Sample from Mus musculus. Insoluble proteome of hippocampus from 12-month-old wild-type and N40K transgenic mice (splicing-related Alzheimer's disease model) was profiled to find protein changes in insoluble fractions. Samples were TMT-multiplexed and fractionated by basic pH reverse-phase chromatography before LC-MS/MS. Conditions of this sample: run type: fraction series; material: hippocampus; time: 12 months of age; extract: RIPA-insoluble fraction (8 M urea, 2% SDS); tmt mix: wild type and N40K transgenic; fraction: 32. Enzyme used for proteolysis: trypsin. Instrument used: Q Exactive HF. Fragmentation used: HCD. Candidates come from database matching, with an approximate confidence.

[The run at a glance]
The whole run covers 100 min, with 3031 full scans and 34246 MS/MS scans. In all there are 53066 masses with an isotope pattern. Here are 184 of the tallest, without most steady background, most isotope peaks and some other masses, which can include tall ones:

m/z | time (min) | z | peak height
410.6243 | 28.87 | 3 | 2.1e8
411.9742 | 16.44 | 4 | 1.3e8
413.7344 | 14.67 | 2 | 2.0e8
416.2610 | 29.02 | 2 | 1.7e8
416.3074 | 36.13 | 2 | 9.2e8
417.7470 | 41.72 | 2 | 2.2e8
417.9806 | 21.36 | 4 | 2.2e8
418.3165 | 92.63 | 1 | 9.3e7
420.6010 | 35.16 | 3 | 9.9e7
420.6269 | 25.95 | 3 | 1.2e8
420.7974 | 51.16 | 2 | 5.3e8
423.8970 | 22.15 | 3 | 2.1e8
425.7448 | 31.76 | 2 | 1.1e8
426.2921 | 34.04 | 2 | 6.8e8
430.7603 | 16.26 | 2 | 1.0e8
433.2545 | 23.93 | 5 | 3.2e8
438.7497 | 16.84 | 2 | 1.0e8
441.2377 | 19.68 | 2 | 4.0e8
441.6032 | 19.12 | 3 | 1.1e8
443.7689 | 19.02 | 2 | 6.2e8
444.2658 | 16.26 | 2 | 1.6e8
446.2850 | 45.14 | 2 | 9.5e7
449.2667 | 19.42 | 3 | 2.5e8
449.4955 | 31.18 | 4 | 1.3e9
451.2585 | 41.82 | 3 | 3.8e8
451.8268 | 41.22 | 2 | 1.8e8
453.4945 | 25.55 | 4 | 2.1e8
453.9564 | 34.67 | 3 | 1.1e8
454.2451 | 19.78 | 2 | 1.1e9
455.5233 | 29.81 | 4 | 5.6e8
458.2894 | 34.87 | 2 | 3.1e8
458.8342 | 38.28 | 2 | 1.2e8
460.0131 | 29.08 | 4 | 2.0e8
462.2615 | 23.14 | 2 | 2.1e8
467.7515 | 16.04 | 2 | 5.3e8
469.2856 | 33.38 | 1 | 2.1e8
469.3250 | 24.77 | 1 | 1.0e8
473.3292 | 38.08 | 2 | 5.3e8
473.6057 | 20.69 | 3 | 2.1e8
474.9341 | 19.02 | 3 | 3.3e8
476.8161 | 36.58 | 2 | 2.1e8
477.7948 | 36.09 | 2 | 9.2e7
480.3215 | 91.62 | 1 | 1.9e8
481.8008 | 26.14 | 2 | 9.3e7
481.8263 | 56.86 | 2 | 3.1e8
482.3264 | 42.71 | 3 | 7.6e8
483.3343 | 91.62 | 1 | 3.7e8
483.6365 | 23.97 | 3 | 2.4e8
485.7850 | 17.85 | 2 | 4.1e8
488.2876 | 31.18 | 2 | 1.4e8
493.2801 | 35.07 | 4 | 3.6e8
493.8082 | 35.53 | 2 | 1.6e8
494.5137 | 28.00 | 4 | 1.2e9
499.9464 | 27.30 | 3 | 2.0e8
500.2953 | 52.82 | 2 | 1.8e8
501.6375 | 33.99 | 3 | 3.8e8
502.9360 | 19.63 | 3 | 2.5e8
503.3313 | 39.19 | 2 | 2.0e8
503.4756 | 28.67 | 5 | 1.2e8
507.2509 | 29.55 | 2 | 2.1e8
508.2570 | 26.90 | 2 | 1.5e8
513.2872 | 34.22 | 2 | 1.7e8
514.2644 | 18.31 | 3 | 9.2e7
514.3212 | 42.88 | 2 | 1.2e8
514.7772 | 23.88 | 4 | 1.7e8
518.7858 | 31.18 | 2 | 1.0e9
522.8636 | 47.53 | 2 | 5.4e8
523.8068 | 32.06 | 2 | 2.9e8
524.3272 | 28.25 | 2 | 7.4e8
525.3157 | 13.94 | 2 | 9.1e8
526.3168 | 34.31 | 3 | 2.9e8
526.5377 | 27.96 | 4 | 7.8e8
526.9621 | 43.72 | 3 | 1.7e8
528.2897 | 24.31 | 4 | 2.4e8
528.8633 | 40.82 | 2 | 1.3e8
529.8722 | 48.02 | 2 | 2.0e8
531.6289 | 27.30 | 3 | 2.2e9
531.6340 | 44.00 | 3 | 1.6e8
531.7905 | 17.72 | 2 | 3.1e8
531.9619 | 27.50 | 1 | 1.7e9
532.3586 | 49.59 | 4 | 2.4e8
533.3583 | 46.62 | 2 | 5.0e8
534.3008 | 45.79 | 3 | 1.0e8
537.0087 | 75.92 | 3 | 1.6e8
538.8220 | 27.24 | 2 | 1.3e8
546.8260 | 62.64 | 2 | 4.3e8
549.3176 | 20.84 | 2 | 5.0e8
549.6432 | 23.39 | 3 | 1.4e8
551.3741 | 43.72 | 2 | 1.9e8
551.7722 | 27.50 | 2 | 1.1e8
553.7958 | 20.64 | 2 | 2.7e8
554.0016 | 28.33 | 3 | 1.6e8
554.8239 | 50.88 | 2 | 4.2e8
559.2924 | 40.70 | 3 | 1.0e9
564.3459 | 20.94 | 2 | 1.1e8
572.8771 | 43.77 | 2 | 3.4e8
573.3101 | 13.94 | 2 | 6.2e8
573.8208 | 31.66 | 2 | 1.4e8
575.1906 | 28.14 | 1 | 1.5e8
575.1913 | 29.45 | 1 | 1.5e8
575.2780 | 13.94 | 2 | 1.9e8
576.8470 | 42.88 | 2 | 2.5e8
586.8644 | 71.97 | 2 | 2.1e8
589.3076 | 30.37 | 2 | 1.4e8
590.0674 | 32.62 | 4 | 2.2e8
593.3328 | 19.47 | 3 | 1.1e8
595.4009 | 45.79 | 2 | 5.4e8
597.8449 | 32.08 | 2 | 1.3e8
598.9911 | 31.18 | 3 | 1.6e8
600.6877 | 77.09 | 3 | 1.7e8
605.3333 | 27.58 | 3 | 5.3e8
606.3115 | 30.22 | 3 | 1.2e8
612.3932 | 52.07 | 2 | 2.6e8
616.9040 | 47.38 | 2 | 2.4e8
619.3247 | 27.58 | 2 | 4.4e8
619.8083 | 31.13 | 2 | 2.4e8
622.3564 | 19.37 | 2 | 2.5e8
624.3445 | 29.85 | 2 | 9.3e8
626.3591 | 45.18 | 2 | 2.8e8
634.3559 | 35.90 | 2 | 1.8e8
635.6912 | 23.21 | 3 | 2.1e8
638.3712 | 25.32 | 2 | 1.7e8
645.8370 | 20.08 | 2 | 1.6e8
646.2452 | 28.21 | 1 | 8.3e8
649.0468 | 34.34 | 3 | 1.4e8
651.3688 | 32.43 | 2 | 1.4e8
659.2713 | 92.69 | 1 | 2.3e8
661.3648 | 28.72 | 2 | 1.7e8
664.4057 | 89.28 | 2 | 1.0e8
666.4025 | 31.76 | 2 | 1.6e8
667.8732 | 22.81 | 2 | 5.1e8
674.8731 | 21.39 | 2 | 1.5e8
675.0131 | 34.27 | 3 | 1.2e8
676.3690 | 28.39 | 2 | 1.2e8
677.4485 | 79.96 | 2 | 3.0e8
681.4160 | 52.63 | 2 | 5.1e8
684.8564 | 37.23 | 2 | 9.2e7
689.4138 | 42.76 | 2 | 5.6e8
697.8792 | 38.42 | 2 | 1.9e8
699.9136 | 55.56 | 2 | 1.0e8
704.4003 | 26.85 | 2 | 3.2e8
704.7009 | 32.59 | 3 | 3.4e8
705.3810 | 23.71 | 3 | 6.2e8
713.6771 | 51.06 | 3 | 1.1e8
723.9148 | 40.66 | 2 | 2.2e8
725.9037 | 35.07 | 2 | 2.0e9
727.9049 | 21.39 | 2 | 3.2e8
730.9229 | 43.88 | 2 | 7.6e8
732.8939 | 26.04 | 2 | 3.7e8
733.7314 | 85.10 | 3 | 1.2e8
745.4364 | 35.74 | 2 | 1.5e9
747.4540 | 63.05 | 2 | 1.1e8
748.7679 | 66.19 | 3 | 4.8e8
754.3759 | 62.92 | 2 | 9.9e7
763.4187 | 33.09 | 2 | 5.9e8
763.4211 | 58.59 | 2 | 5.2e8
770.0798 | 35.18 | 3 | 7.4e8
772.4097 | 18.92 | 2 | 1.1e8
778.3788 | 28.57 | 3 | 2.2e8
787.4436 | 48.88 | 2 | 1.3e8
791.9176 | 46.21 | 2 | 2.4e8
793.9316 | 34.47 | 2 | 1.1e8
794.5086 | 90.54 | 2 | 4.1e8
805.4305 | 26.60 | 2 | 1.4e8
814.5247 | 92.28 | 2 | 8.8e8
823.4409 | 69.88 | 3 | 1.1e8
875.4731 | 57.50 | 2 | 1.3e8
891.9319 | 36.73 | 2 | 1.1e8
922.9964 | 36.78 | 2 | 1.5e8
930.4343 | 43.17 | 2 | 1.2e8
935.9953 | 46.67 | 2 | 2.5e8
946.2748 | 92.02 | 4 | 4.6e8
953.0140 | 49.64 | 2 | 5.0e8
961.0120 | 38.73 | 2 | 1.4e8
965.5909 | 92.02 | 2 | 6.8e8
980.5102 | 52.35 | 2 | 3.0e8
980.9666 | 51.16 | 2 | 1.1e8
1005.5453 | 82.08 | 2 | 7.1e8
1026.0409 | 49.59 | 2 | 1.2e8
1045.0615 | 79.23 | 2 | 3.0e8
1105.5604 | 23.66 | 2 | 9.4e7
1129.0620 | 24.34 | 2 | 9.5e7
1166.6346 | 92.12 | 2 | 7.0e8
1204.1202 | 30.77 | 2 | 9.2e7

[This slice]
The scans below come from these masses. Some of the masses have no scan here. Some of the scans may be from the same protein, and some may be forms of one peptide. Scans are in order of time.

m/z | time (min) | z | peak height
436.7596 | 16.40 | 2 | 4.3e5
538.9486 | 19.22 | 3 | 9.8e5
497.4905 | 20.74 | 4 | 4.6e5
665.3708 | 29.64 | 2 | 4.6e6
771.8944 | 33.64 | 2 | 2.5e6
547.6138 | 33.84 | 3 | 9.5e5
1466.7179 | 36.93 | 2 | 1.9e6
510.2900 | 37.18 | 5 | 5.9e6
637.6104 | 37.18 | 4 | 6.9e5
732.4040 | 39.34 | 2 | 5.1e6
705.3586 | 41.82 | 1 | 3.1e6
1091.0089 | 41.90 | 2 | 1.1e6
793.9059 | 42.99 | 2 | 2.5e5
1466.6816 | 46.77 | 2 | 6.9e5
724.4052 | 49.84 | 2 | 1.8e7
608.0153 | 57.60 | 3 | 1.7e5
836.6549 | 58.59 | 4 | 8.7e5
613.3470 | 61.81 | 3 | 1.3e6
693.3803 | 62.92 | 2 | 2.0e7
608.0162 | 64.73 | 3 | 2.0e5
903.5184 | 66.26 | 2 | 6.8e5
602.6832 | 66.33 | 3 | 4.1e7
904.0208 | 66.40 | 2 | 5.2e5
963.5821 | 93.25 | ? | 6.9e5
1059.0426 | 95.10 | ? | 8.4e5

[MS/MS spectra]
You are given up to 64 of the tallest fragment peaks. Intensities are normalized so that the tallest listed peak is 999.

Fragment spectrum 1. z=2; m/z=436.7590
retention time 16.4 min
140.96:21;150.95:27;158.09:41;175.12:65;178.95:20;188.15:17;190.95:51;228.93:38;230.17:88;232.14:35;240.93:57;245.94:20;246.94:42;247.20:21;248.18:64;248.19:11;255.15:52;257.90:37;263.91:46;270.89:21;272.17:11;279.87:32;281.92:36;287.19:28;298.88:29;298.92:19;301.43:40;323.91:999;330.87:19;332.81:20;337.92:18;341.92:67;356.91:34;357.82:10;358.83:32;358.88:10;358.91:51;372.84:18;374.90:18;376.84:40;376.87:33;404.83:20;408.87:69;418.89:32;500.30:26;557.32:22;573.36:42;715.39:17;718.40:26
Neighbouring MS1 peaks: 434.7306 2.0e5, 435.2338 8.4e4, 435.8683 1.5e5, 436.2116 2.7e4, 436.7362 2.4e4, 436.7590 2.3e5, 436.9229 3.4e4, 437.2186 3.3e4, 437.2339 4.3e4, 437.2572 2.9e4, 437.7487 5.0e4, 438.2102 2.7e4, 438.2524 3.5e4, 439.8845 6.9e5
Likeliest peptide: (tmt)-GVGGTPR
Confidence: high
Peak identities: {"cleaved tag": 230.17, "y1": 175.12, "y2-NH3": 255.15, "y1-NH3": 158.09, "b1": 287.19, "b4": 500.30, "y2": 272.17}

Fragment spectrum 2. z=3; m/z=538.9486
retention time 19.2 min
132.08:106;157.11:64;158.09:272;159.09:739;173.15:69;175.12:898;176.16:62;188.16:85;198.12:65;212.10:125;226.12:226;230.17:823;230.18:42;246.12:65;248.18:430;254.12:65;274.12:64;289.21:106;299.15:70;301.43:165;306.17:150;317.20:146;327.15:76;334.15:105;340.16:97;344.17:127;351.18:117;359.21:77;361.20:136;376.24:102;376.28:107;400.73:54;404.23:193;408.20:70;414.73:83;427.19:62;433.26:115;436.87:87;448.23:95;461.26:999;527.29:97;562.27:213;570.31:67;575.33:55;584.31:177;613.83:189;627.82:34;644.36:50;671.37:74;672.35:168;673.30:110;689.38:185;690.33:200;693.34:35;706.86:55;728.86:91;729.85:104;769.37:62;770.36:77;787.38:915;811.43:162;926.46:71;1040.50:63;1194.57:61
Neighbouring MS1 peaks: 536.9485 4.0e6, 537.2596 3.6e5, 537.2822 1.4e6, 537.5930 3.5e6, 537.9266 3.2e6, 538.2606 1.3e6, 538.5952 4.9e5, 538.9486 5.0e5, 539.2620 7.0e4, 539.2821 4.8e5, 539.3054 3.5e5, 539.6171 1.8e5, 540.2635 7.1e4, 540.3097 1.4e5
Likeliest peptide: (tmt)-SSGPNRPQNSWR
Confidence: very high
Peak identities: {"b3": 461.26, "y6": 787.38, "y1": 175.12, "cleaved tag": 230.17, "imm. W": 159.09, "y1-NH3": 158.09, "internal PQ": 226.12, "y4": 562.27, "y5": 690.33, "b2": 404.23, "b9++": 584.31, "b5": 672.35, "b6-NH3": 811.43, "b1": 317.20, "y2": 361.20, "y2-NH3": 344.17, "internal PN": 212.10, "a3": 433.26, "y5-NH3": 673.30, "a1": 289.21, "a2": 376.24, "b8++": 527.29, "internal PQN": 340.16, "y3": 448.23, "b6++": 414.73, "y6-NH3": 770.36, "y7-NH3": 926.46, "internal PQ-CO": 198.12, "internal SW-CO": 246.12, "y1-H2O": 157.11, "internal SW": 274.12, "y8-NH3": 1040.50, "y6-H2O": 769.37, "internal PQNS": 427.19, "y10-NH3": 1194.57, "a5": 644.36, "b10++": 627.82}

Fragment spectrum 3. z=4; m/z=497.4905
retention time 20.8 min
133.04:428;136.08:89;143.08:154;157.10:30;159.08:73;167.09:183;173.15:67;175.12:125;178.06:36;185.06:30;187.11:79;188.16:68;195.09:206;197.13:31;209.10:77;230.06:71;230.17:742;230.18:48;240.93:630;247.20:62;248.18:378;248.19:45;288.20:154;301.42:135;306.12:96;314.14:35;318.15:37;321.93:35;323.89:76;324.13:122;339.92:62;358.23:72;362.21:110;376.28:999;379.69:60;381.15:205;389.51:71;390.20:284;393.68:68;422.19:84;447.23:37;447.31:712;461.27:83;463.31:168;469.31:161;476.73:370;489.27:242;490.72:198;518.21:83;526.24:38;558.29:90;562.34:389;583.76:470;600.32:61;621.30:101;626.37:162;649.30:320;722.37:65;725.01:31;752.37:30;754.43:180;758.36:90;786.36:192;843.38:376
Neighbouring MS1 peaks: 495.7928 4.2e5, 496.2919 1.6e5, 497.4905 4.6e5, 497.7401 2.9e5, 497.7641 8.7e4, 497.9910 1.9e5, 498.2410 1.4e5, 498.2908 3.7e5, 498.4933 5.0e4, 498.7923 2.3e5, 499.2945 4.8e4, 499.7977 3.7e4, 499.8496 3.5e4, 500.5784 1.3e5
Likeliest peptide: (tmt)-C(cam)VC(cam)HGHADVC(cam)DAK(tmt)
Confidence: very high
Peak identities: {"y1": 376.28, "cleaved tag": 230.17, "y2": 447.31, "b8++": 583.76, "imm. C(cam)": 133.04, "y3": 562.34, "b5": 843.38, "b3": 649.30, "b1": 390.20, "b2": 489.27, "internal HG": 195.09, "internal GHAD": 381.15, "b6++": 490.72, "b4": 786.36, "internal HG-CO": 167.09, "internal HAD": 324.13, "a1": 362.21, "a3": 621.30, "a4": 758.36, "b5++": 422.19, "a2": 461.27, "internal HA": 209.10, "b8+++": 389.51, "b4++": 393.68, "y4": 722.37, "b7++": 526.24}

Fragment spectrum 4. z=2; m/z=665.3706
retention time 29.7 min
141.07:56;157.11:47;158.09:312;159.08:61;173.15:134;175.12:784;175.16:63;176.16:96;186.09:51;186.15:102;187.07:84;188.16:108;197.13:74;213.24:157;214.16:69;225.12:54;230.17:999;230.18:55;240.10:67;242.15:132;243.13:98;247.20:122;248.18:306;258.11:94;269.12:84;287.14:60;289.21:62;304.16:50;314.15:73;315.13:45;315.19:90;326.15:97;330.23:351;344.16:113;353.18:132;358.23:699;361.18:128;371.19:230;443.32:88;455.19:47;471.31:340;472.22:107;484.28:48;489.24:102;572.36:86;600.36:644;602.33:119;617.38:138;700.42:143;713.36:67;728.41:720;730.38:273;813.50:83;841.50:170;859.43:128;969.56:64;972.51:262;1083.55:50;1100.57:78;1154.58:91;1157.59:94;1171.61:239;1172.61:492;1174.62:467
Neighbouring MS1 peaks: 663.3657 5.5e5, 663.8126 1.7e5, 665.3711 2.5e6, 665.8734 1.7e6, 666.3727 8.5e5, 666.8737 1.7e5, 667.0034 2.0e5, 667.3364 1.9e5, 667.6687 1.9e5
Likeliest peptide: (tmt)-QLEQLQGER
Confidence: very high
Peak identities: {"cleaved tag": 230.17, "y1": 175.12, "b4": 728.41, "b1": 358.23, "b3": 600.36, "a1": 330.23, "b2": 471.31, "y1-NH3": 158.09, "y6": 730.38, "y8": 972.51, "internal LEQ": 371.19, "b5": 841.50, "a4": 700.42, "internal QL": 242.15, "internal LEQ-H2O": 353.18, "y3": 361.18, "y7": 859.43, "y5": 602.33, "y3-NH3": 344.16, "y4-NH3": 472.22, "y4": 489.24, "internal LE": 243.13, "internal EQ": 258.11, "a2": 443.32, "a3": 572.36, "internal GE": 187.07, "a5": 813.50, "internal QL-CO": 214.16, "y6-NH3": 713.36, "internal EQ-H2O": 240.10, "b6": 969.56, "internal GE-CO": 159.08, "y2-NH3": 287.14, "internal LE-H2O": 225.12, "internal QG": 186.09, "y2": 304.16, "internal LEQL": 484.28, "y1-H2O": 157.11, "internal QGE": 315.13}

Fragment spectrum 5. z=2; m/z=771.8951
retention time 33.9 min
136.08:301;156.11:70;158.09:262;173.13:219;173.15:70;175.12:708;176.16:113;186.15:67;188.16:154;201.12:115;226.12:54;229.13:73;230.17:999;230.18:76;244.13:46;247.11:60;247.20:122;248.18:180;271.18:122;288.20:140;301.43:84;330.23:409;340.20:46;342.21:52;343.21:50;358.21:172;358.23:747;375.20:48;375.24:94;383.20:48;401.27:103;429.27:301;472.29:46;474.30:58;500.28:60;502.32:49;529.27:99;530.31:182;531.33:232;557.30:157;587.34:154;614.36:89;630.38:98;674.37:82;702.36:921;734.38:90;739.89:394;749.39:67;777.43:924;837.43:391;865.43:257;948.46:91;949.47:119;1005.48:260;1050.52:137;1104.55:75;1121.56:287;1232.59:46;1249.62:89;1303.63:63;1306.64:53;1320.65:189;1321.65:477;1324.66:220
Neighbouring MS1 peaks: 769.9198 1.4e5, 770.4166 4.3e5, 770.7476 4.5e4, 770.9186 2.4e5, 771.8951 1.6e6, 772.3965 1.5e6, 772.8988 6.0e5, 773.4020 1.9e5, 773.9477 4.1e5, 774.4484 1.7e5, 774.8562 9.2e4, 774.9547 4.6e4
Likeliest peptide: (tmt)-QATGDYM(ox)GVSLR
Confidence: very high
Peak identities: {"cleaved tag": 230.17, "y7-CH4SO": 777.43, "b5": 702.36, "b1": 358.23, "y1": 175.12, "a1": 330.23, "prec-CH4SO++": 739.89, "a6": 837.43, "imm. Y": 136.08, "b2": 429.27, "y11-CH4SO": 1121.56, "y1-NH3": 158.09, "b8-CH4SO": 1005.48, "b6": 865.43, "y5": 531.33, "internal SL-CO": 173.13, "b3": 530.31, "y3-NH3": 358.21, "b4": 587.34, "y2": 288.20, "y10-CH4SO": 1050.52, "y2-NH3": 271.18, "y9-CH4SO": 949.47, "internal SL": 201.12, "a2": 401.27, "y3": 375.24, "b7-CH4SO": 948.46, "y6-CH4SO": 614.36, "a5": 674.37, "b9-CH4SO": 1104.55, "y4": 474.30, "internal GVS-H2O": 226.12, "a3": 502.32, "internal GVS": 244.13}

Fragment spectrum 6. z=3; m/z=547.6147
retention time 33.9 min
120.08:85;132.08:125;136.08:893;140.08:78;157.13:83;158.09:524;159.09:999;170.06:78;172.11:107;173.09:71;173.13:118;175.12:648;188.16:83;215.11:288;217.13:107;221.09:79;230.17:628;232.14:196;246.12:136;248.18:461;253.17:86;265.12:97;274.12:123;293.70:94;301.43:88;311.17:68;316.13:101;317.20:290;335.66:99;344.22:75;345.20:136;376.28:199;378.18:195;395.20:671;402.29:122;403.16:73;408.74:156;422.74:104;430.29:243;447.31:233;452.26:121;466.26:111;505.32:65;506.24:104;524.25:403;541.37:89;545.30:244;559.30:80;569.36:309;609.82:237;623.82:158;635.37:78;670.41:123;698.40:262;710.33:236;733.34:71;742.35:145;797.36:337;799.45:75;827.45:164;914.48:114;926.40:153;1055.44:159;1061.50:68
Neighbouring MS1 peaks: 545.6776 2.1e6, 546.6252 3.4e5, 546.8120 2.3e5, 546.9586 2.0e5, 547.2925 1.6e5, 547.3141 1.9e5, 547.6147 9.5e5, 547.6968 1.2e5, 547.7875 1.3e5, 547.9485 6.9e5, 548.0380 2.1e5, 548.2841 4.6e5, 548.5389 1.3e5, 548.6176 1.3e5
Likeliest peptide: (tmt)-SLREESWEYGR
Confidence: very high
Peak identities: {"imm. W": 159.09, "imm. Y": 136.08, "y3": 395.20, "y1": 175.12, "cleaved tag": 230.17, "y1-NH3": 158.09, "y4": 524.25, "y6": 797.36, "b3-NH3": 569.36, "b1": 317.20, "y2-NH3": 215.11, "b4-NH3": 698.40, "b2": 430.29, "y5": 710.33, "y2": 232.14, "y3-NH3": 378.18, "b5-NH3": 827.45, "y8": 1055.44, "b8++": 623.82, "y7": 926.40, "internal SW-CO": 246.12, "internal SW": 274.12, "a2": 402.29, "b6-NH3": 914.48, "b6++": 466.26, "b5++": 422.74, "y4-H2O": 506.24, "internal WE": 316.13, "b3++": 293.70, "b7++": 559.30, "internal YG": 221.09, "internal ESW": 403.16}

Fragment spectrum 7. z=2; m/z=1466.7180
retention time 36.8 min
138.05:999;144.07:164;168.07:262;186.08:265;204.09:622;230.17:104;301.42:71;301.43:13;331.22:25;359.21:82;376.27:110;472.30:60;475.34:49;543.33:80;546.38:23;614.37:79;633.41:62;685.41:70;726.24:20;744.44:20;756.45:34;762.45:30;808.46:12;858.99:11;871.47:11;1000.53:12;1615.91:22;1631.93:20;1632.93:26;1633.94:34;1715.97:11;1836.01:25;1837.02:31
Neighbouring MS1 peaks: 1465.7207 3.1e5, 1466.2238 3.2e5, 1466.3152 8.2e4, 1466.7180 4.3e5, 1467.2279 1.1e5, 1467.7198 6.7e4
Likeliest peptide: unassigned

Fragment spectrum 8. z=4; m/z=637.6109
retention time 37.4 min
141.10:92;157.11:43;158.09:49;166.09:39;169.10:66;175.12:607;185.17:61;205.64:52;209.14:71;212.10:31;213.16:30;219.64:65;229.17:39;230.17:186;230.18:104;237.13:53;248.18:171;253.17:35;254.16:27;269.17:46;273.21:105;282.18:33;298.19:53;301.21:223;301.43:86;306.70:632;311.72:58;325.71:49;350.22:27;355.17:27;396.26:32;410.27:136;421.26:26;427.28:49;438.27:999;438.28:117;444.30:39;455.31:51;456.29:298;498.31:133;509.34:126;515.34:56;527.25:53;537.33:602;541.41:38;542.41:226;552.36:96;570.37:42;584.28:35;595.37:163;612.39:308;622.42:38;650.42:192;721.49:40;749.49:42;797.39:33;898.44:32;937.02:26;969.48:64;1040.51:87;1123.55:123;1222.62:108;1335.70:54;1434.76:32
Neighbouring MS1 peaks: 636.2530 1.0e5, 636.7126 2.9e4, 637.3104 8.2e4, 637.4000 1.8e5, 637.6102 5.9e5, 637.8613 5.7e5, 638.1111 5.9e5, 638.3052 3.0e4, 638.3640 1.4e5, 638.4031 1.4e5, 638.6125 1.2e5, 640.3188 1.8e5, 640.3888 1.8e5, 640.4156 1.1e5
Likeliest peptide: (tmt)-AHVIVM(ox)AATNRPNSIDPALRR
Confidence: high
Peak identities: {"b2": 438.27, "y5++": 306.70, "y1": 175.12, "b3": 537.33, "y5": 612.39, "b1": 301.21, "b4": 650.42, "cleaved tag": 230.17, "y5-NH3": 595.37, "a2": 410.27, "y4-NH3": 498.31, "a3": 509.34, "internal PALR": 438.28, "a1": 273.21, "internal PA-CO": 141.10, "internal HV-CO": 209.14, "internal PA": 169.10, "b2++": 219.64, "internal VI-CO": 185.17, "y4": 515.34, "internal HV": 237.13, "internal PNSID": 527.25, "y5-NH3++": 298.19, "b4++": 325.71, "y3-NH3": 427.28, "y1-NH3": 158.09, "b3++": 269.17, "y1-H2O": 157.11, "b5": 749.49, "a5": 721.49, "y3": 444.30, "a4": 622.42, "internal PAL": 282.18, "internal PN": 212.10, "internal VI": 213.16, "internal HVI": 350.22, "internal RP": 254.16}

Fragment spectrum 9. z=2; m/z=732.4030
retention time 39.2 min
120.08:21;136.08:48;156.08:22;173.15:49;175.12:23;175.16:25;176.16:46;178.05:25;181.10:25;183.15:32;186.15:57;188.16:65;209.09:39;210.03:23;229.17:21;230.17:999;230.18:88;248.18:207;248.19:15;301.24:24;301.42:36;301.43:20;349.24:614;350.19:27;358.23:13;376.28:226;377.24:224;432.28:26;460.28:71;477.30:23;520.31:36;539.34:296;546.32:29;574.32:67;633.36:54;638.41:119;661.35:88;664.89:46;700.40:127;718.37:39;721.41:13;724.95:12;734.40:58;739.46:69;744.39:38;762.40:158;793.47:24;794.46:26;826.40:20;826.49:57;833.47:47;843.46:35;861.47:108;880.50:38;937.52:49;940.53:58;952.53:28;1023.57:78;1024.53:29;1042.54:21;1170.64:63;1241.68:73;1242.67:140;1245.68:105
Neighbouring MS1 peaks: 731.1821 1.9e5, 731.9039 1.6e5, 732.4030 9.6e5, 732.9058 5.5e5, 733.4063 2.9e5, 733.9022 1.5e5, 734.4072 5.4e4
Likeliest peptide: (tmt)-FM(ox)NSTVYK(tmt)
Confidence: very high
Peak identities: {"cleaved tag": 230.17, "a1": 349.24, "y2": 539.34, "y1": 376.28, "b1": 377.24, "b5-CH4SO": 762.40, "prec-CH4SO++": 700.40, "y3": 638.41, "b6-CH4SO": 861.47, "b4-CH4SO": 661.35, "y7-CH4SO": 1023.57, "b2-CH4SO": 460.28, "y4": 739.46, "b3-CH4SO": 574.32, "y6": 940.53, "y5": 826.49, "imm. Y": 136.08, "b7-CH4SO": 1024.53, "imm. F": 120.08, "b5": 826.40}

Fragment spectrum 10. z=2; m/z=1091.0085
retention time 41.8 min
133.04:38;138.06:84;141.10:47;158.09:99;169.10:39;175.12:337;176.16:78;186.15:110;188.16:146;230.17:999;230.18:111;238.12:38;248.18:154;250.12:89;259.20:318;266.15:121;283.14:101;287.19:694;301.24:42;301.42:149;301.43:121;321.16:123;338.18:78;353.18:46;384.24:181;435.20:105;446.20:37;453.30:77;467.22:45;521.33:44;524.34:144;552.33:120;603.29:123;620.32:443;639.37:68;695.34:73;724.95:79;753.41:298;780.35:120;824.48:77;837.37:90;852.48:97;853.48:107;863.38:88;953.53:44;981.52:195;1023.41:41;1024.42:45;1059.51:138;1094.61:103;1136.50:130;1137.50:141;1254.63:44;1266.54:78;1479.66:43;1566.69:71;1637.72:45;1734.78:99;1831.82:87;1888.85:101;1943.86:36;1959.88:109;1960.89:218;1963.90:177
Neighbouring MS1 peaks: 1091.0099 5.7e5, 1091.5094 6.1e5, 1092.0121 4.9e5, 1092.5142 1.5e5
Likeliest peptide: (tmt)-GPPASNVELC(cam)M(ox)C(cam)PANYR
Confidence: very high
Peak identities: {"cleaved tag": 230.17, "b1": 287.19, "y5": 620.32, "y1": 175.12, "a1": 259.20, "b6": 753.41, "b8": 981.52, "b2": 384.24, "a4": 524.34, "y9-CH4SO iso1": 1137.50, "y9-CH4SO": 1136.50, "y5-NH3": 603.29, "y2-NH3": 321.16, "internal PPA": 266.15, "y6": 780.35, "b4": 552.33, "y3-NH3": 435.20, "b9": 1094.61, "internal PAN": 283.14, "y1-NH3": 158.09, "b7": 852.48, "y7-CH4SO": 863.38, "y2": 338.18, "a3": 453.30, "a7": 824.48, "b5": 639.37, "internal PA-CO": 141.10, "internal PPAS": 353.18, "y8-CH4SO iso1": 1024.42, "internal PPASN": 467.22, "a8": 953.53, "b10": 1254.63, "y8-CH4SO": 1023.41, "internal PA": 169.10, "imm. C(cam)": 133.04, "internal PANY": 446.20}

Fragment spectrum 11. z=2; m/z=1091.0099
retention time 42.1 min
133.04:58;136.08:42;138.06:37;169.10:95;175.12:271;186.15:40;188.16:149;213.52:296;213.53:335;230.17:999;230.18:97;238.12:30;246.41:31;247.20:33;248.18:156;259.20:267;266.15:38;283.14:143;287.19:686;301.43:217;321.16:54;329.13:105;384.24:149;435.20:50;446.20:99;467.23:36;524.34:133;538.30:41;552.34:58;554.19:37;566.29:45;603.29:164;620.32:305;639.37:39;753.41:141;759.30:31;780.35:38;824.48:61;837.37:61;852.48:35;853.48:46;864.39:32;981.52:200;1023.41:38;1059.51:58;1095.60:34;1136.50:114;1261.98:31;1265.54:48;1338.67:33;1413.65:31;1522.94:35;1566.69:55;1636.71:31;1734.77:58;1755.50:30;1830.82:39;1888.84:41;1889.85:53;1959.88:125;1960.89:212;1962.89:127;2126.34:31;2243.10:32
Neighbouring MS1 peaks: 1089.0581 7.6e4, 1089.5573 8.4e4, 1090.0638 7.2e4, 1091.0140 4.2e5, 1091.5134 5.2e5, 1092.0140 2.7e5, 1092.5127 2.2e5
Same precursor as scan 10 and at about the same time. Recurring here: scan 10's b4, b5, b6, b7, b8, y1, y5 and y6.
Likeliest peptide: (tmt)-GPPASNVELC(cam)M(ox)C(cam)PANYR
Confidence: very high
Peak identities: {"cleaved tag": 230.17, "b1": 287.19, "y5": 620.32, "y1": 175.12, "a1": 259.20, "b8": 981.52, "y5-NH3": 603.29, "b2": 384.24, "internal PAN": 283.14, "b6": 753.41, "a4": 524.34, "y9-CH4SO": 1136.50, "internal C(cam)PA": 329.13, "internal PANY": 446.20, "a7": 824.48, "imm. C(cam)": 133.04, "b4": 552.34, "y2-NH3": 321.16, "y3-NH3": 435.20, "y10-CH4SO": 1265.54, "internal PPASNV": 566.29, "imm. Y": 136.08, "b5": 639.37, "y16-CH4SO": 1830.82, "y8-CH4SO": 1023.41, "y6": 780.35, "internal PPA": 266.15, "internal PPASN": 467.23, "b7": 852.48, "y14-CH4SO": 1636.71}

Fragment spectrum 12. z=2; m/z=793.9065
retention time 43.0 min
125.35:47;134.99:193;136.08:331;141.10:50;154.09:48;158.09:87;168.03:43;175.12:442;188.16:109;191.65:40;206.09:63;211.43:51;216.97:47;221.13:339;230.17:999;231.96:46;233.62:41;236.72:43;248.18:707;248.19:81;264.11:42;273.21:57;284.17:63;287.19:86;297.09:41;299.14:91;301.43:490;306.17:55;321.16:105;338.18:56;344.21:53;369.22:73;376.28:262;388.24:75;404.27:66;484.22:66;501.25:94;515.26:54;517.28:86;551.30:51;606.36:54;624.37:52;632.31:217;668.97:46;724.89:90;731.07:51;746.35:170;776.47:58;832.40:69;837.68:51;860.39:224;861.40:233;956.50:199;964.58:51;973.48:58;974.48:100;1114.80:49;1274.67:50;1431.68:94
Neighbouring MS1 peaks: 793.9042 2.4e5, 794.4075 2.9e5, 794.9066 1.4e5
Likeliest peptide: (tmt)-GTQ(deam)DNNLLYYR
Confidence: very high
Peak identities: {"cleaved tag": 230.17, "y1": 175.12, "imm. Y": 136.08, "b6 iso1": 861.40, "b6": 860.39, "b4": 632.31, "b5": 746.35, "y2-NH3": 321.16, "y3": 501.25, "y1-NH3": 158.09, "b3": 517.28, "b1": 287.19, "b2": 388.24, "a6": 832.40, "y3-NH3": 484.22, "b7": 973.48, "y2": 338.18}

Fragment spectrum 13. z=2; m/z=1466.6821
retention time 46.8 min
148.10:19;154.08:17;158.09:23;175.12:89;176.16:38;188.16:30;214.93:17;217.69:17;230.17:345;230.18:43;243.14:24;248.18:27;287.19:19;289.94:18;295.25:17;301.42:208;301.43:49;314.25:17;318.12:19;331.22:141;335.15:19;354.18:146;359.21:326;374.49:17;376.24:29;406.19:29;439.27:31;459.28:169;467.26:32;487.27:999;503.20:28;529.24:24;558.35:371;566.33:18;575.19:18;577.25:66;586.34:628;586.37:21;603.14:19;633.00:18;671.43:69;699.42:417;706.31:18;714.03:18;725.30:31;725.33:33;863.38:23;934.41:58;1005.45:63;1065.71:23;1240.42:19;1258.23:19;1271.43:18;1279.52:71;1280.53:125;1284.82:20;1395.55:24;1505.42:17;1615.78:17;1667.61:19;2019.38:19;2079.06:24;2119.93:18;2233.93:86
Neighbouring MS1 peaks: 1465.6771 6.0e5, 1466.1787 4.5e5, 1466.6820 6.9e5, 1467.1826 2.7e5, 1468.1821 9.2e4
Likeliest peptide: (tmt)-EQVLPAGQIVNC(cam)DC(cam)NAAGTQGNAC(cam)R
Confidence: high
Peak identities: {"b2": 487.27, "b3": 586.34, "b4": 699.42, "a3": 558.35, "cleaved tag": 230.17, "b1": 359.21, "a2": 459.28, "internal PAGQ": 354.18, "a1": 331.22, "y1": 175.12, "y12": 1279.52, "a4": 671.43, "y5": 577.25, "y10": 1005.45, "y9": 934.41, "internal PAGQI": 467.26, "y3": 406.19, "y4-NH3": 503.20, "y1-NH3": 158.09, "y8": 863.38, "y2-NH3": 318.12, "y2": 335.15, "internal PAGQIV": 566.33}

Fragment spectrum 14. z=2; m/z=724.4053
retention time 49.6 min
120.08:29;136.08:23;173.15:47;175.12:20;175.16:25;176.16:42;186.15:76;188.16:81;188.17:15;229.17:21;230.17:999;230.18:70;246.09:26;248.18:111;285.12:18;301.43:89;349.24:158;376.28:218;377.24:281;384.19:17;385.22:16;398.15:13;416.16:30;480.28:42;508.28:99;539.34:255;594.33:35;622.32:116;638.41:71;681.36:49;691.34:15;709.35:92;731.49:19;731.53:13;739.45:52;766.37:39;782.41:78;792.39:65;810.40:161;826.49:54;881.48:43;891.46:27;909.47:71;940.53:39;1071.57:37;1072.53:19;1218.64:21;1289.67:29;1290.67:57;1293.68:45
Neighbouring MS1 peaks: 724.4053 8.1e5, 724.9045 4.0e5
Compared with scan 9, the neutral mass is about 16.00 Da lighter. Recurring here: scan 9's b1, y1, y2, y3, y4, y5 and y6. Moved by the same mass: that scan's b5 to 810.40.
Likeliest peptide: (tmt)-FMNSTVYK(tmt)
Confidence: very high
Peak identities: {"cleaved tag": 230.17, "b1": 377.24, "y2": 539.34, "y1": 376.28, "b5": 810.40, "a1": 349.24, "b3": 622.32, "b2": 508.28, "b4": 709.35, "a5": 782.41, "b6": 909.47, "y3": 638.41, "b5-H2O": 792.39, "y5": 826.49, "y4": 739.45, "a4": 681.36, "a6": 881.48, "a2": 480.28, "y6": 940.53, "y7": 1071.57, "a3": 594.33, "imm. F": 120.08, "b6-H2O": 891.46, "internal MN": 246.09, "imm. Y": 136.08, "b7": 1072.53, "b4-H2O": 691.34}

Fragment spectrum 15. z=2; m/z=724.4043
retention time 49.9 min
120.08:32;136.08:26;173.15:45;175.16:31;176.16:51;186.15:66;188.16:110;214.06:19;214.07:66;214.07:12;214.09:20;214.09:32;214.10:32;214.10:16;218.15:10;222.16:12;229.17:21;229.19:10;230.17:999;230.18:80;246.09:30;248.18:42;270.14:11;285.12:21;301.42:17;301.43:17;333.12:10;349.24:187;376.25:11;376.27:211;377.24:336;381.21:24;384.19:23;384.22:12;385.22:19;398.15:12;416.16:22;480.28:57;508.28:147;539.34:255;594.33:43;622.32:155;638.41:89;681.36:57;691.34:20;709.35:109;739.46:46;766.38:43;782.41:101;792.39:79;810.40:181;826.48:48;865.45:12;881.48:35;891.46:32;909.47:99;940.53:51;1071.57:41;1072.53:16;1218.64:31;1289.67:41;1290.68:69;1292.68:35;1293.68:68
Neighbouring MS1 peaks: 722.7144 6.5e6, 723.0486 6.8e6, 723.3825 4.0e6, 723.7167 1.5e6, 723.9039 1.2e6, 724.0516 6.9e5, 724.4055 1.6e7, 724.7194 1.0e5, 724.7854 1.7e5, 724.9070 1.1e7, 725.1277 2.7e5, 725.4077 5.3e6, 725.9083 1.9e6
The same precursor as scan 14 and at about the same time. Shared peaks include that scan's b7, y1, y2, y3, y4, y5, y6 and y7.
Likeliest peptide: (tmt)-FMNSTVYK(tmt)
Confidence: very high
Peak identities: {"cleaved tag": 230.17, "b1": 377.24, "y2": 539.34, "y1": 376.27, "a1": 349.24, "b5": 810.40, "b3": 622.32, "b2": 508.28, "b4": 709.35, "a5": 782.41, "b6": 909.47, "y3": 638.41, "b5-H2O": 792.39, "a2": 480.28, "a4": 681.36, "y6": 940.53, "y5": 826.48, "y4": 739.46, "a3": 594.33, "y7": 1071.57, "a6": 881.48, "imm. F": 120.08, "b6-H2O": 891.46, "internal MN": 246.09, "imm. Y": 136.08, "b4-H2O": 691.34, "b7": 1072.53, "internal MNS": 333.12}

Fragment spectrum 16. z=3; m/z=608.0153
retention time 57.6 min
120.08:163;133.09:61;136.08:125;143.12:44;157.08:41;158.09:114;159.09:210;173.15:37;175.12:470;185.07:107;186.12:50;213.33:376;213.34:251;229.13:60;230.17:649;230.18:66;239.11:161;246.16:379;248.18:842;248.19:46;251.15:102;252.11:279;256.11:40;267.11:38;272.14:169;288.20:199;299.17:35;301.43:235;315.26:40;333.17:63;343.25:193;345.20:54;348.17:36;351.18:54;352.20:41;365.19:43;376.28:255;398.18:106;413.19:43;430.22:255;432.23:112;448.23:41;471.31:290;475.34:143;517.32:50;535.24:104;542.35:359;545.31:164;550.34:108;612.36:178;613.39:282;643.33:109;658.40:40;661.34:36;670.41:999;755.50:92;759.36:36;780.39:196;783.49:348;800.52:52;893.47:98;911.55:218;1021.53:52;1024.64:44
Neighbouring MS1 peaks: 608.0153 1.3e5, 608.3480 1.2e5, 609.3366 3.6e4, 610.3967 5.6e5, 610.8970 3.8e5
Likeliest peptide: (tmt)-LQAAGIQLHNVW(ox)AR
Confidence: moderate
Peak identities: {"b5": 670.41, "cleaved tag": 230.17, "y1": 175.12, "y2": 246.16, "b3": 542.35, "b6": 783.49, "b2": 471.31, "b4": 613.39, "y3-H2O": 430.22, "b7": 911.55, "imm. W": 159.09, "b1": 343.25, "y1-NH3": 158.09, "a6": 755.50, "y2-NH3": 229.13, "internal HNV": 351.18, "b8": 1024.64, "internal LHN": 365.19, "y3": 448.23, "a1": 315.26, "y5": 661.34, "internal GIQ": 299.17}

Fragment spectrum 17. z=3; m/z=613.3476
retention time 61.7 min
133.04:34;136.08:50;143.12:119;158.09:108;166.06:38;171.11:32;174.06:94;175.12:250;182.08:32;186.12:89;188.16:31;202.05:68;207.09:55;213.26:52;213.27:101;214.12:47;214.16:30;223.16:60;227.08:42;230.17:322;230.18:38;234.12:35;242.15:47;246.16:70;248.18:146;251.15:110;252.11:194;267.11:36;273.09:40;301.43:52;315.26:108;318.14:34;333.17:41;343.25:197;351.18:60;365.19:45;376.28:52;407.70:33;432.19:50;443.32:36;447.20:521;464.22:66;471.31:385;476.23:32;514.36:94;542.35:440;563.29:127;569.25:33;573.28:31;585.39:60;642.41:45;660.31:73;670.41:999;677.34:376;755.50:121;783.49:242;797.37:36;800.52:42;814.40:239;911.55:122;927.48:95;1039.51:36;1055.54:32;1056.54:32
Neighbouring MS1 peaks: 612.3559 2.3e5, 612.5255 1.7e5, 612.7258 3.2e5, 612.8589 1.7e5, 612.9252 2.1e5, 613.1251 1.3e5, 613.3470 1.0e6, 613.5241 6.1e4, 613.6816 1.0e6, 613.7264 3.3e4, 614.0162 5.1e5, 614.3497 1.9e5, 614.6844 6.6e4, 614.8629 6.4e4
Likeliest peptide: (tmt)-LQAAGIQLHNVW(diox)AR
Confidence: high
Peak identities: {"b5": 670.41, "y3-NH3": 447.20, "b3": 542.35, "b2": 471.31, "y5": 677.34, "cleaved tag": 230.17, "y1": 175.12, "b6": 783.49, "y6": 814.40, "b1": 343.25, "internal HN": 252.11, "y4": 563.29, "b7": 911.55, "a6": 755.50, "internal GI-CO": 143.12, "internal LH": 251.15, "y1-NH3": 158.09, "a1": 315.26, "y7": 927.48, "a3": 514.36, "internal NV-CO": 186.12, "y5-NH3": 660.31, "y2": 246.16, "y3": 464.22, "internal LH-CO": 223.16, "internal HNV": 351.18, "internal NVW(diox)": 432.19, "internal NV": 214.12, "internal IQ": 242.15, "a5": 642.41, "internal LHN": 365.19, "a2": 443.32, "y6-NH3": 797.37, "internal VW(diox)": 318.14, "internal HNVW(diox)": 569.25, "y6++": 407.70, "y8 iso1": 1056.54, "y8": 1055.54, "internal GI": 171.11, "internal IQ-CO": 214.16}

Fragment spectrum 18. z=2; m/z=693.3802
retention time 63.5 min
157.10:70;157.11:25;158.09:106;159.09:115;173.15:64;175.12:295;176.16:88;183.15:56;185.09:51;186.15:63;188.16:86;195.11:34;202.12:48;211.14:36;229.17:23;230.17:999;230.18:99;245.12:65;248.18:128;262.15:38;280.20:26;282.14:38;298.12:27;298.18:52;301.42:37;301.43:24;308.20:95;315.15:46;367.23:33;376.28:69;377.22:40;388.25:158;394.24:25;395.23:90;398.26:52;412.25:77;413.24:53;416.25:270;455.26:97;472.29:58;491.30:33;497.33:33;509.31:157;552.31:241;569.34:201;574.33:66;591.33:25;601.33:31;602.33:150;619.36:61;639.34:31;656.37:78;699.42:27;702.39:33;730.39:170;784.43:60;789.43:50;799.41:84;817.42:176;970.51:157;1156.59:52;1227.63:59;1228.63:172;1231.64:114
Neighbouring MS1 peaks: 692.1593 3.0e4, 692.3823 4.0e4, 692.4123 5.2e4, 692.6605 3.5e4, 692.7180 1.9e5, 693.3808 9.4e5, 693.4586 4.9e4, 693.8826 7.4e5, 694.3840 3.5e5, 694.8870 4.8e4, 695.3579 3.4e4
Likeliest peptide: (tmt)-WWQSPPLSR
Confidence: very high
Peak identities: {"cleaved tag": 230.17, "y1": 175.12, "b1": 416.25, "y5-NH3": 552.31, "y5": 569.34, "b4": 817.42, "b3": 730.39, "a1": 388.25, "y8": 970.51, "b2": 602.33, "imm. W": 159.09, "y1-NH3": 158.09, "y4-NH3": 455.26, "internal PPL": 308.20, "internal SPPL": 395.23, "b4-H2O": 799.41, "y6": 656.37, "internal SP-CO": 157.10, "a2": 574.33, "y2-NH3": 245.12, "y7": 784.43, "y4": 472.29, "internal PL-CO": 183.15, "internal PLS": 298.18, "internal SP": 185.09, "a4": 789.43, "internal WQ": 315.15, "internal SPP": 282.14, "y2": 262.15, "internal PL": 211.14, "internal PP": 195.11, "a3": 702.39, "y6-NH3": 639.34, "y1-H2O": 157.11}

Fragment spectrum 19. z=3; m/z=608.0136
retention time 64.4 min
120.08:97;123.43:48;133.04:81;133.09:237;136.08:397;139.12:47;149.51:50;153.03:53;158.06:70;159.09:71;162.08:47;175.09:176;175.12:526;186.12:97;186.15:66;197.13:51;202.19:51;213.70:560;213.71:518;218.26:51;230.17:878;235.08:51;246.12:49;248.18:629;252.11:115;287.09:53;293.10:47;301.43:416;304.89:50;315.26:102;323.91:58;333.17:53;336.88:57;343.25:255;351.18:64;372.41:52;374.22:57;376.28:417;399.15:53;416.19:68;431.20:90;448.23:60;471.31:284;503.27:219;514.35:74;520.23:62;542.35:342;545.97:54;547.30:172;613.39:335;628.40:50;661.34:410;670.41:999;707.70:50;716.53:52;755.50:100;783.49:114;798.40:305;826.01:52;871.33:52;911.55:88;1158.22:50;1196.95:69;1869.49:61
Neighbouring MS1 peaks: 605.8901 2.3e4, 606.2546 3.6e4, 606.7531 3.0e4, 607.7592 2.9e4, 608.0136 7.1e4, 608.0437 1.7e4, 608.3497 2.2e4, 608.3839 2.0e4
Compared with scan 17, the neutral mass is about 16.00 Da lighter. The peaks in common include that scan's b1, b2, b3, b5, b6, b7 and y1. Shifted by that mass: that scan's y3 to 448.23, y4 to 547.30, y5 to 661.34, y6 to 798.40.
Likeliest peptide: (tmt)-LQAAGIQLHNVW(ox)AR
Confidence: moderate
Peak identities: {"b5": 670.41, "cleaved tag": 230.17, "y1": 175.12, "y5": 661.34, "b3": 542.35, "b4": 613.39, "y6": 798.40, "b2": 471.31, "b1": 343.25, "y4": 547.30, "b6": 783.49, "a1": 315.26, "a6": 755.50, "y3-NH3": 431.20, "b7": 911.55, "a3": 514.35, "imm. W": 159.09, "internal NVW(ox)": 416.19, "internal HNV": 351.18, "y3": 448.23}

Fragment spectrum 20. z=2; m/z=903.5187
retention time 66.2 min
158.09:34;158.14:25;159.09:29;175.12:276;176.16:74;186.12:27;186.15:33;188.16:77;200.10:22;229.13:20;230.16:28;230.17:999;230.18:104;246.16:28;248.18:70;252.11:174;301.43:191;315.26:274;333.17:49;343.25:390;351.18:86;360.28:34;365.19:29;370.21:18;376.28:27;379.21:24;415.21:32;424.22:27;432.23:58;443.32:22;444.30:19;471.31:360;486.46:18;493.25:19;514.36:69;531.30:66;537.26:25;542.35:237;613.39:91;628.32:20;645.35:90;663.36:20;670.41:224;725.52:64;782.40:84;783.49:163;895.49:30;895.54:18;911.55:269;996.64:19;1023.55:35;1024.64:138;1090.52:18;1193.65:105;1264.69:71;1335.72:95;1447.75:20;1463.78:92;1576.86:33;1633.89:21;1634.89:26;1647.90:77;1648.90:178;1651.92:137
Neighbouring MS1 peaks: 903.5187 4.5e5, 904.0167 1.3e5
Compared with scan 17, this peptide measures about 32.00 Da lighter. The peaks in common include that scan's b1, b2, b3, b5, b6, b7, y1 and y2. Moved by the same mass: that scan's y3 to 432.23, y4 to 531.30, y5 to 645.35, y6 to 782.40, y7 to 895.49.
Likeliest peptide: (tmt)-LQAAGIQLHNVWAR
Confidence: very high
Peak identities: {"cleaved tag": 230.17, "b1": 343.25, "b2": 471.31, "y1": 175.12, "a1": 315.26, "b7": 911.55, "b3": 542.35, "b5": 670.41, "internal HN": 252.11, "b6": 783.49, "b8": 1024.64, "y10": 1193.65, "y12": 1335.72, "y13": 1463.78, "b4": 613.39, "y5": 645.35, "internal HNV": 351.18, "y6": 782.40, "y11": 1264.69, "a3": 514.36, "y4": 531.30, "y3": 432.23, "y8": 1023.55, "y1-NH3": 158.09, "y3-NH3": 415.21, "y7": 895.49, "internal LHN": 365.19, "imm. W": 159.09, "y2": 246.16, "internal HNVW": 537.26, "internal QLH": 379.21, "internal QA": 200.10, "a2": 443.32, "y5-NH3": 628.32, "y2-NH3": 229.13, "internal QLHN": 493.25, "a8": 996.64, "internal AGIQ": 370.21}

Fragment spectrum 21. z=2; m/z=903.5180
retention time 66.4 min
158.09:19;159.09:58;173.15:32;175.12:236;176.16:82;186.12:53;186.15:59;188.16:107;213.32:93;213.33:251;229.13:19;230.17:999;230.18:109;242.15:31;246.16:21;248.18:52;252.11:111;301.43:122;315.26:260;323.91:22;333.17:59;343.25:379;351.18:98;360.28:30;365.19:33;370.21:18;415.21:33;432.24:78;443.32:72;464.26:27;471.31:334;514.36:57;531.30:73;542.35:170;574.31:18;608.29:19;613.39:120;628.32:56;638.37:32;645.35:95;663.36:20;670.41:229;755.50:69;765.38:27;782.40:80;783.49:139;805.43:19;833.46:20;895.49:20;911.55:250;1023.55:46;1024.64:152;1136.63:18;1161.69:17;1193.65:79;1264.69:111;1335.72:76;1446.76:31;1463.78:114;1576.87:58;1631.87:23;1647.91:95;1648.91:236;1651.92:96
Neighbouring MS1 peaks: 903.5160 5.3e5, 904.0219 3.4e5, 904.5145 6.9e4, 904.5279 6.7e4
The same precursor as scan 20 and at about the same time. The peaks in common include scan 20's y5, y6, y7, y8, y10, y11, y12 and y13.
Likeliest peptide: (tmt)-LQAAGIQLHNVWAR
Confidence: very high
Peak identities: {"cleaved tag": 230.17, "b1": 343.25, "b2": 471.31, "a1": 315.26, "b7": 911.55, "y1": 175.12, "b5": 670.41, "b3": 542.35, "b8": 1024.64, "b6": 783.49, "b4": 613.39, "y13": 1463.78, "y11": 1264.69, "internal HN": 252.11, "internal HNV": 351.18, "y5": 645.35, "y6": 782.40, "y10": 1193.65, "y3": 432.24, "y12": 1335.72, "y4": 531.30, "a2": 443.32, "a6": 755.50, "imm. W": 159.09, "a3": 514.36, "y5-NH3": 628.32, "y8": 1023.55, "y3-NH3": 415.21, "internal LHN": 365.19, "b10++": 638.37, "internal IQ": 242.15, "y13-NH3": 1446.76, "y6-NH3": 765.38, "internal LHNV": 464.26, "y2": 246.16, "y7": 895.49, "y1-NH3": 158.09, "y2-NH3": 229.13, "y9": 1136.63, "internal AGIQ": 370.21, "b9": 1161.69}

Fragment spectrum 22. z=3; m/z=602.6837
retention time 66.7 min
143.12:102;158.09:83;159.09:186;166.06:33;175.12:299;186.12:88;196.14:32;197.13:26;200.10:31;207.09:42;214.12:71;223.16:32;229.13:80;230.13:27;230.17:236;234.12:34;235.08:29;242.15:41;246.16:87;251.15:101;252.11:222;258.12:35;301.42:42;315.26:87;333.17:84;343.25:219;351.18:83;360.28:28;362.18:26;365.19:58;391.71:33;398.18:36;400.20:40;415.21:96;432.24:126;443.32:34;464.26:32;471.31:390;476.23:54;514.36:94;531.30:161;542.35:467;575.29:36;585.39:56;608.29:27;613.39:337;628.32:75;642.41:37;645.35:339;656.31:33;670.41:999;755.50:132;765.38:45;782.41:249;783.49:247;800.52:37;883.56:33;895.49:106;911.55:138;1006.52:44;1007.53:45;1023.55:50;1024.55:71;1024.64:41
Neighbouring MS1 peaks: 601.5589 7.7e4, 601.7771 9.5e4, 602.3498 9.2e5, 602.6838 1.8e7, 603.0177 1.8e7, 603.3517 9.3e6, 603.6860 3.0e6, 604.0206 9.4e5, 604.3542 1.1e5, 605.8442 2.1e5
Same neutral mass as scan 20, at another charge. Recurring here: that scan's y1, y2, y3, y4, y5, y6, y7 and y8.
Likeliest peptide: (tmt)-LQAAGIQLHNVWAR
Confidence: very high
Peak identities: {"b5": 670.41, "b3": 542.35, "b2": 471.31, "y5": 645.35, "b4": 613.39, "y1": 175.12, "y6": 782.41, "b6": 783.49, "cleaved tag": 230.17, "internal HN": 252.11, "b1": 343.25, "imm. W": 159.09, "y4": 531.30, "b7": 911.55, "a6": 755.50, "y3": 432.24, "y7": 895.49, "internal LH": 251.15, "y3-NH3": 415.21, "a3": 514.36, "internal NV-CO": 186.12, "a1": 315.26, "y2": 246.16, "y1-NH3": 158.09, "internal HNV": 351.18, "y2-NH3": 229.13, "y5-NH3": 628.32, "internal NV": 214.12, "internal LHN": 365.19, "a4": 585.39, "y8": 1023.55, "y8-NH3 iso1": 1007.53, "y6-NH3": 765.38, "y8-NH3": 1006.52, "internal IQ": 242.15, "b8": 1024.64, "internal NVW": 400.20, "a5": 642.41, "internal WA": 258.12, "a2": 443.32, "a7": 883.56, "y6++": 391.71, "internal LH-CO": 223.16, "internal LHNV": 464.26, "internal QA": 200.10, "internal WA-CO": 230.13}

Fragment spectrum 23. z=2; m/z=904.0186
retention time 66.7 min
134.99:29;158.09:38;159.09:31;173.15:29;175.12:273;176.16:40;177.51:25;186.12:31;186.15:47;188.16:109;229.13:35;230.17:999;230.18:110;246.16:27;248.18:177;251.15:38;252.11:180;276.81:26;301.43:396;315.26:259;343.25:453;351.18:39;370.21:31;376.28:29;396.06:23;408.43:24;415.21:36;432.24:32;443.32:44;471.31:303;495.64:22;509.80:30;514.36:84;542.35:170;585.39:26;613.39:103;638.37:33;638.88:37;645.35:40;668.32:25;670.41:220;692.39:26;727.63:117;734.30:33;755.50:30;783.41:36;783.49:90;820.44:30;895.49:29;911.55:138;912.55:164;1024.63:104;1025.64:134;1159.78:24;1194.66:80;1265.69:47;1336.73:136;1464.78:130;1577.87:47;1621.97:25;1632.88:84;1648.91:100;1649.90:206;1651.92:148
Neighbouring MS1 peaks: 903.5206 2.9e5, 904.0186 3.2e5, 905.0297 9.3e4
Relative to scan 22, this peptide measures about 0.99 Da heavier. Recurring here: that scan's b4, b5, b6, y1, y2, y3, y5 and y7.
Likeliest peptide: (tmt)-LQAAGIQ(deam)LHNVWAR
Confidence: moderate
Alternatives: (tmt)-LQAAGIQLHNVWAR via the M+1 peak (very low); (tmt)-LQAAGIQLHN(deam)VWAR (very low)
Peak identities, taking the likeliest candidate: {"cleaved tag": 230.17, "b1": 343.25, "b2": 471.31, "y1": 175.12, "a1": 315.26, "b5": 670.41, "internal HN": 252.11, "b3": 542.35, "y12": 1336.73, "y13": 1464.78, "b4": 613.39, "b6": 783.49, "a3": 514.36, "a2": 443.32, "y5": 645.35, "internal HNV": 351.18, "internal LH": 251.15, "y1-NH3": 158.09, "y3-NH3": 415.21, "y2-NH3": 229.13, "y3": 432.24, "imm. W": 159.09, "a6": 755.50, "y7": 895.49, "y2": 246.16, "a4": 585.39}

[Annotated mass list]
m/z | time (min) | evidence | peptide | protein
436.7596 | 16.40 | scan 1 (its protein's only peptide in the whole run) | (tmt)-GVGGTPR | Prrc2a (rests on one peptide)
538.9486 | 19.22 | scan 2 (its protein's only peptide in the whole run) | (tmt)-SSGPNRPQNSWR | Atg2a (rests on one peptide)
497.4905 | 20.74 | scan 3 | (tmt)-C(cam)VC(cam)HGHADVC(cam)DAK(tmt) | Lama5
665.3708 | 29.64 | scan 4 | (tmt)-QLEQLQGER | -
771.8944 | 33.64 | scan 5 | (tmt)-QATGDYM(ox)GVSLR | Lama5
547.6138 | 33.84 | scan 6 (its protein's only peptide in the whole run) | (tmt)-SLREESWEYGR | Luc7l (rests on one peptide)
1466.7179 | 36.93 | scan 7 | unknown | -
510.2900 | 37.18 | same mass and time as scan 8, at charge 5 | (tmt)-AHVIVM(ox)AATNRPNSIDPALRR | Vcp
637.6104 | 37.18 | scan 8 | (tmt)-AHVIVM(ox)AATNRPNSIDPALRR | Vcp
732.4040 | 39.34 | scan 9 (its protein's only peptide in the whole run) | (tmt)-FM(ox)NSTVYK(tmt) | Rgs20 (rests on one peptide)
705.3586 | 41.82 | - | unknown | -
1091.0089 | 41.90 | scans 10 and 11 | (tmt)-GPPASNVELC(cam)M(ox)C(cam)PANYR | Lama5
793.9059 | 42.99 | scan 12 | (tmt)-GTQ(deam)DNNLLYYR | Lama5
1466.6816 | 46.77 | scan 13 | (tmt)-EQVLPAGQIVNC(cam)DC(cam)NAAGTQGNAC(cam)R | Lama5
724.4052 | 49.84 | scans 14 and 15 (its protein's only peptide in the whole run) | (tmt)-FMNSTVYK(tmt) | Rgs20 (rests on one peptide)
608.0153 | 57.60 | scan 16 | (tmt)-LQAAGIQLHNVW(ox)AR (uncertain) | Lama5, if the peptide is right
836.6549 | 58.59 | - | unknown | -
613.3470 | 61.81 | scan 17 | (tmt)-LQAAGIQLHNVW(diox)AR | Lama5
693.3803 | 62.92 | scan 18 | (tmt)-WWQSPPLSR | Lama5
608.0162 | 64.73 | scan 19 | (tmt)-LQAAGIQLHNVW(ox)AR (uncertain) | Lama5, if the peptide is right
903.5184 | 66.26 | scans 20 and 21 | (tmt)-LQAAGIQLHNVWAR | Lama5
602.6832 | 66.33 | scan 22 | (tmt)-LQAAGIQLHNVWAR | Lama5
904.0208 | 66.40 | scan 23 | (tmt)-LQAAGIQ(deam)LHNVWAR (modification uncertain) | Lama5
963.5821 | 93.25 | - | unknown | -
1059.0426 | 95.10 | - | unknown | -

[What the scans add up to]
- Scans 3, 5, 10, 11, 12, 13, 17, 18, 20, 21, 22 and 23: 7 peptides of Laminin subunit alpha-5 (Lama5, Q61001). These scans cover residues 132-140, 305-317, 489-513, 1823-1839, 2592-2605, 2793-2804 and 3159-3169 of its 3718 residues. Scans 16 and 19 may belong here too.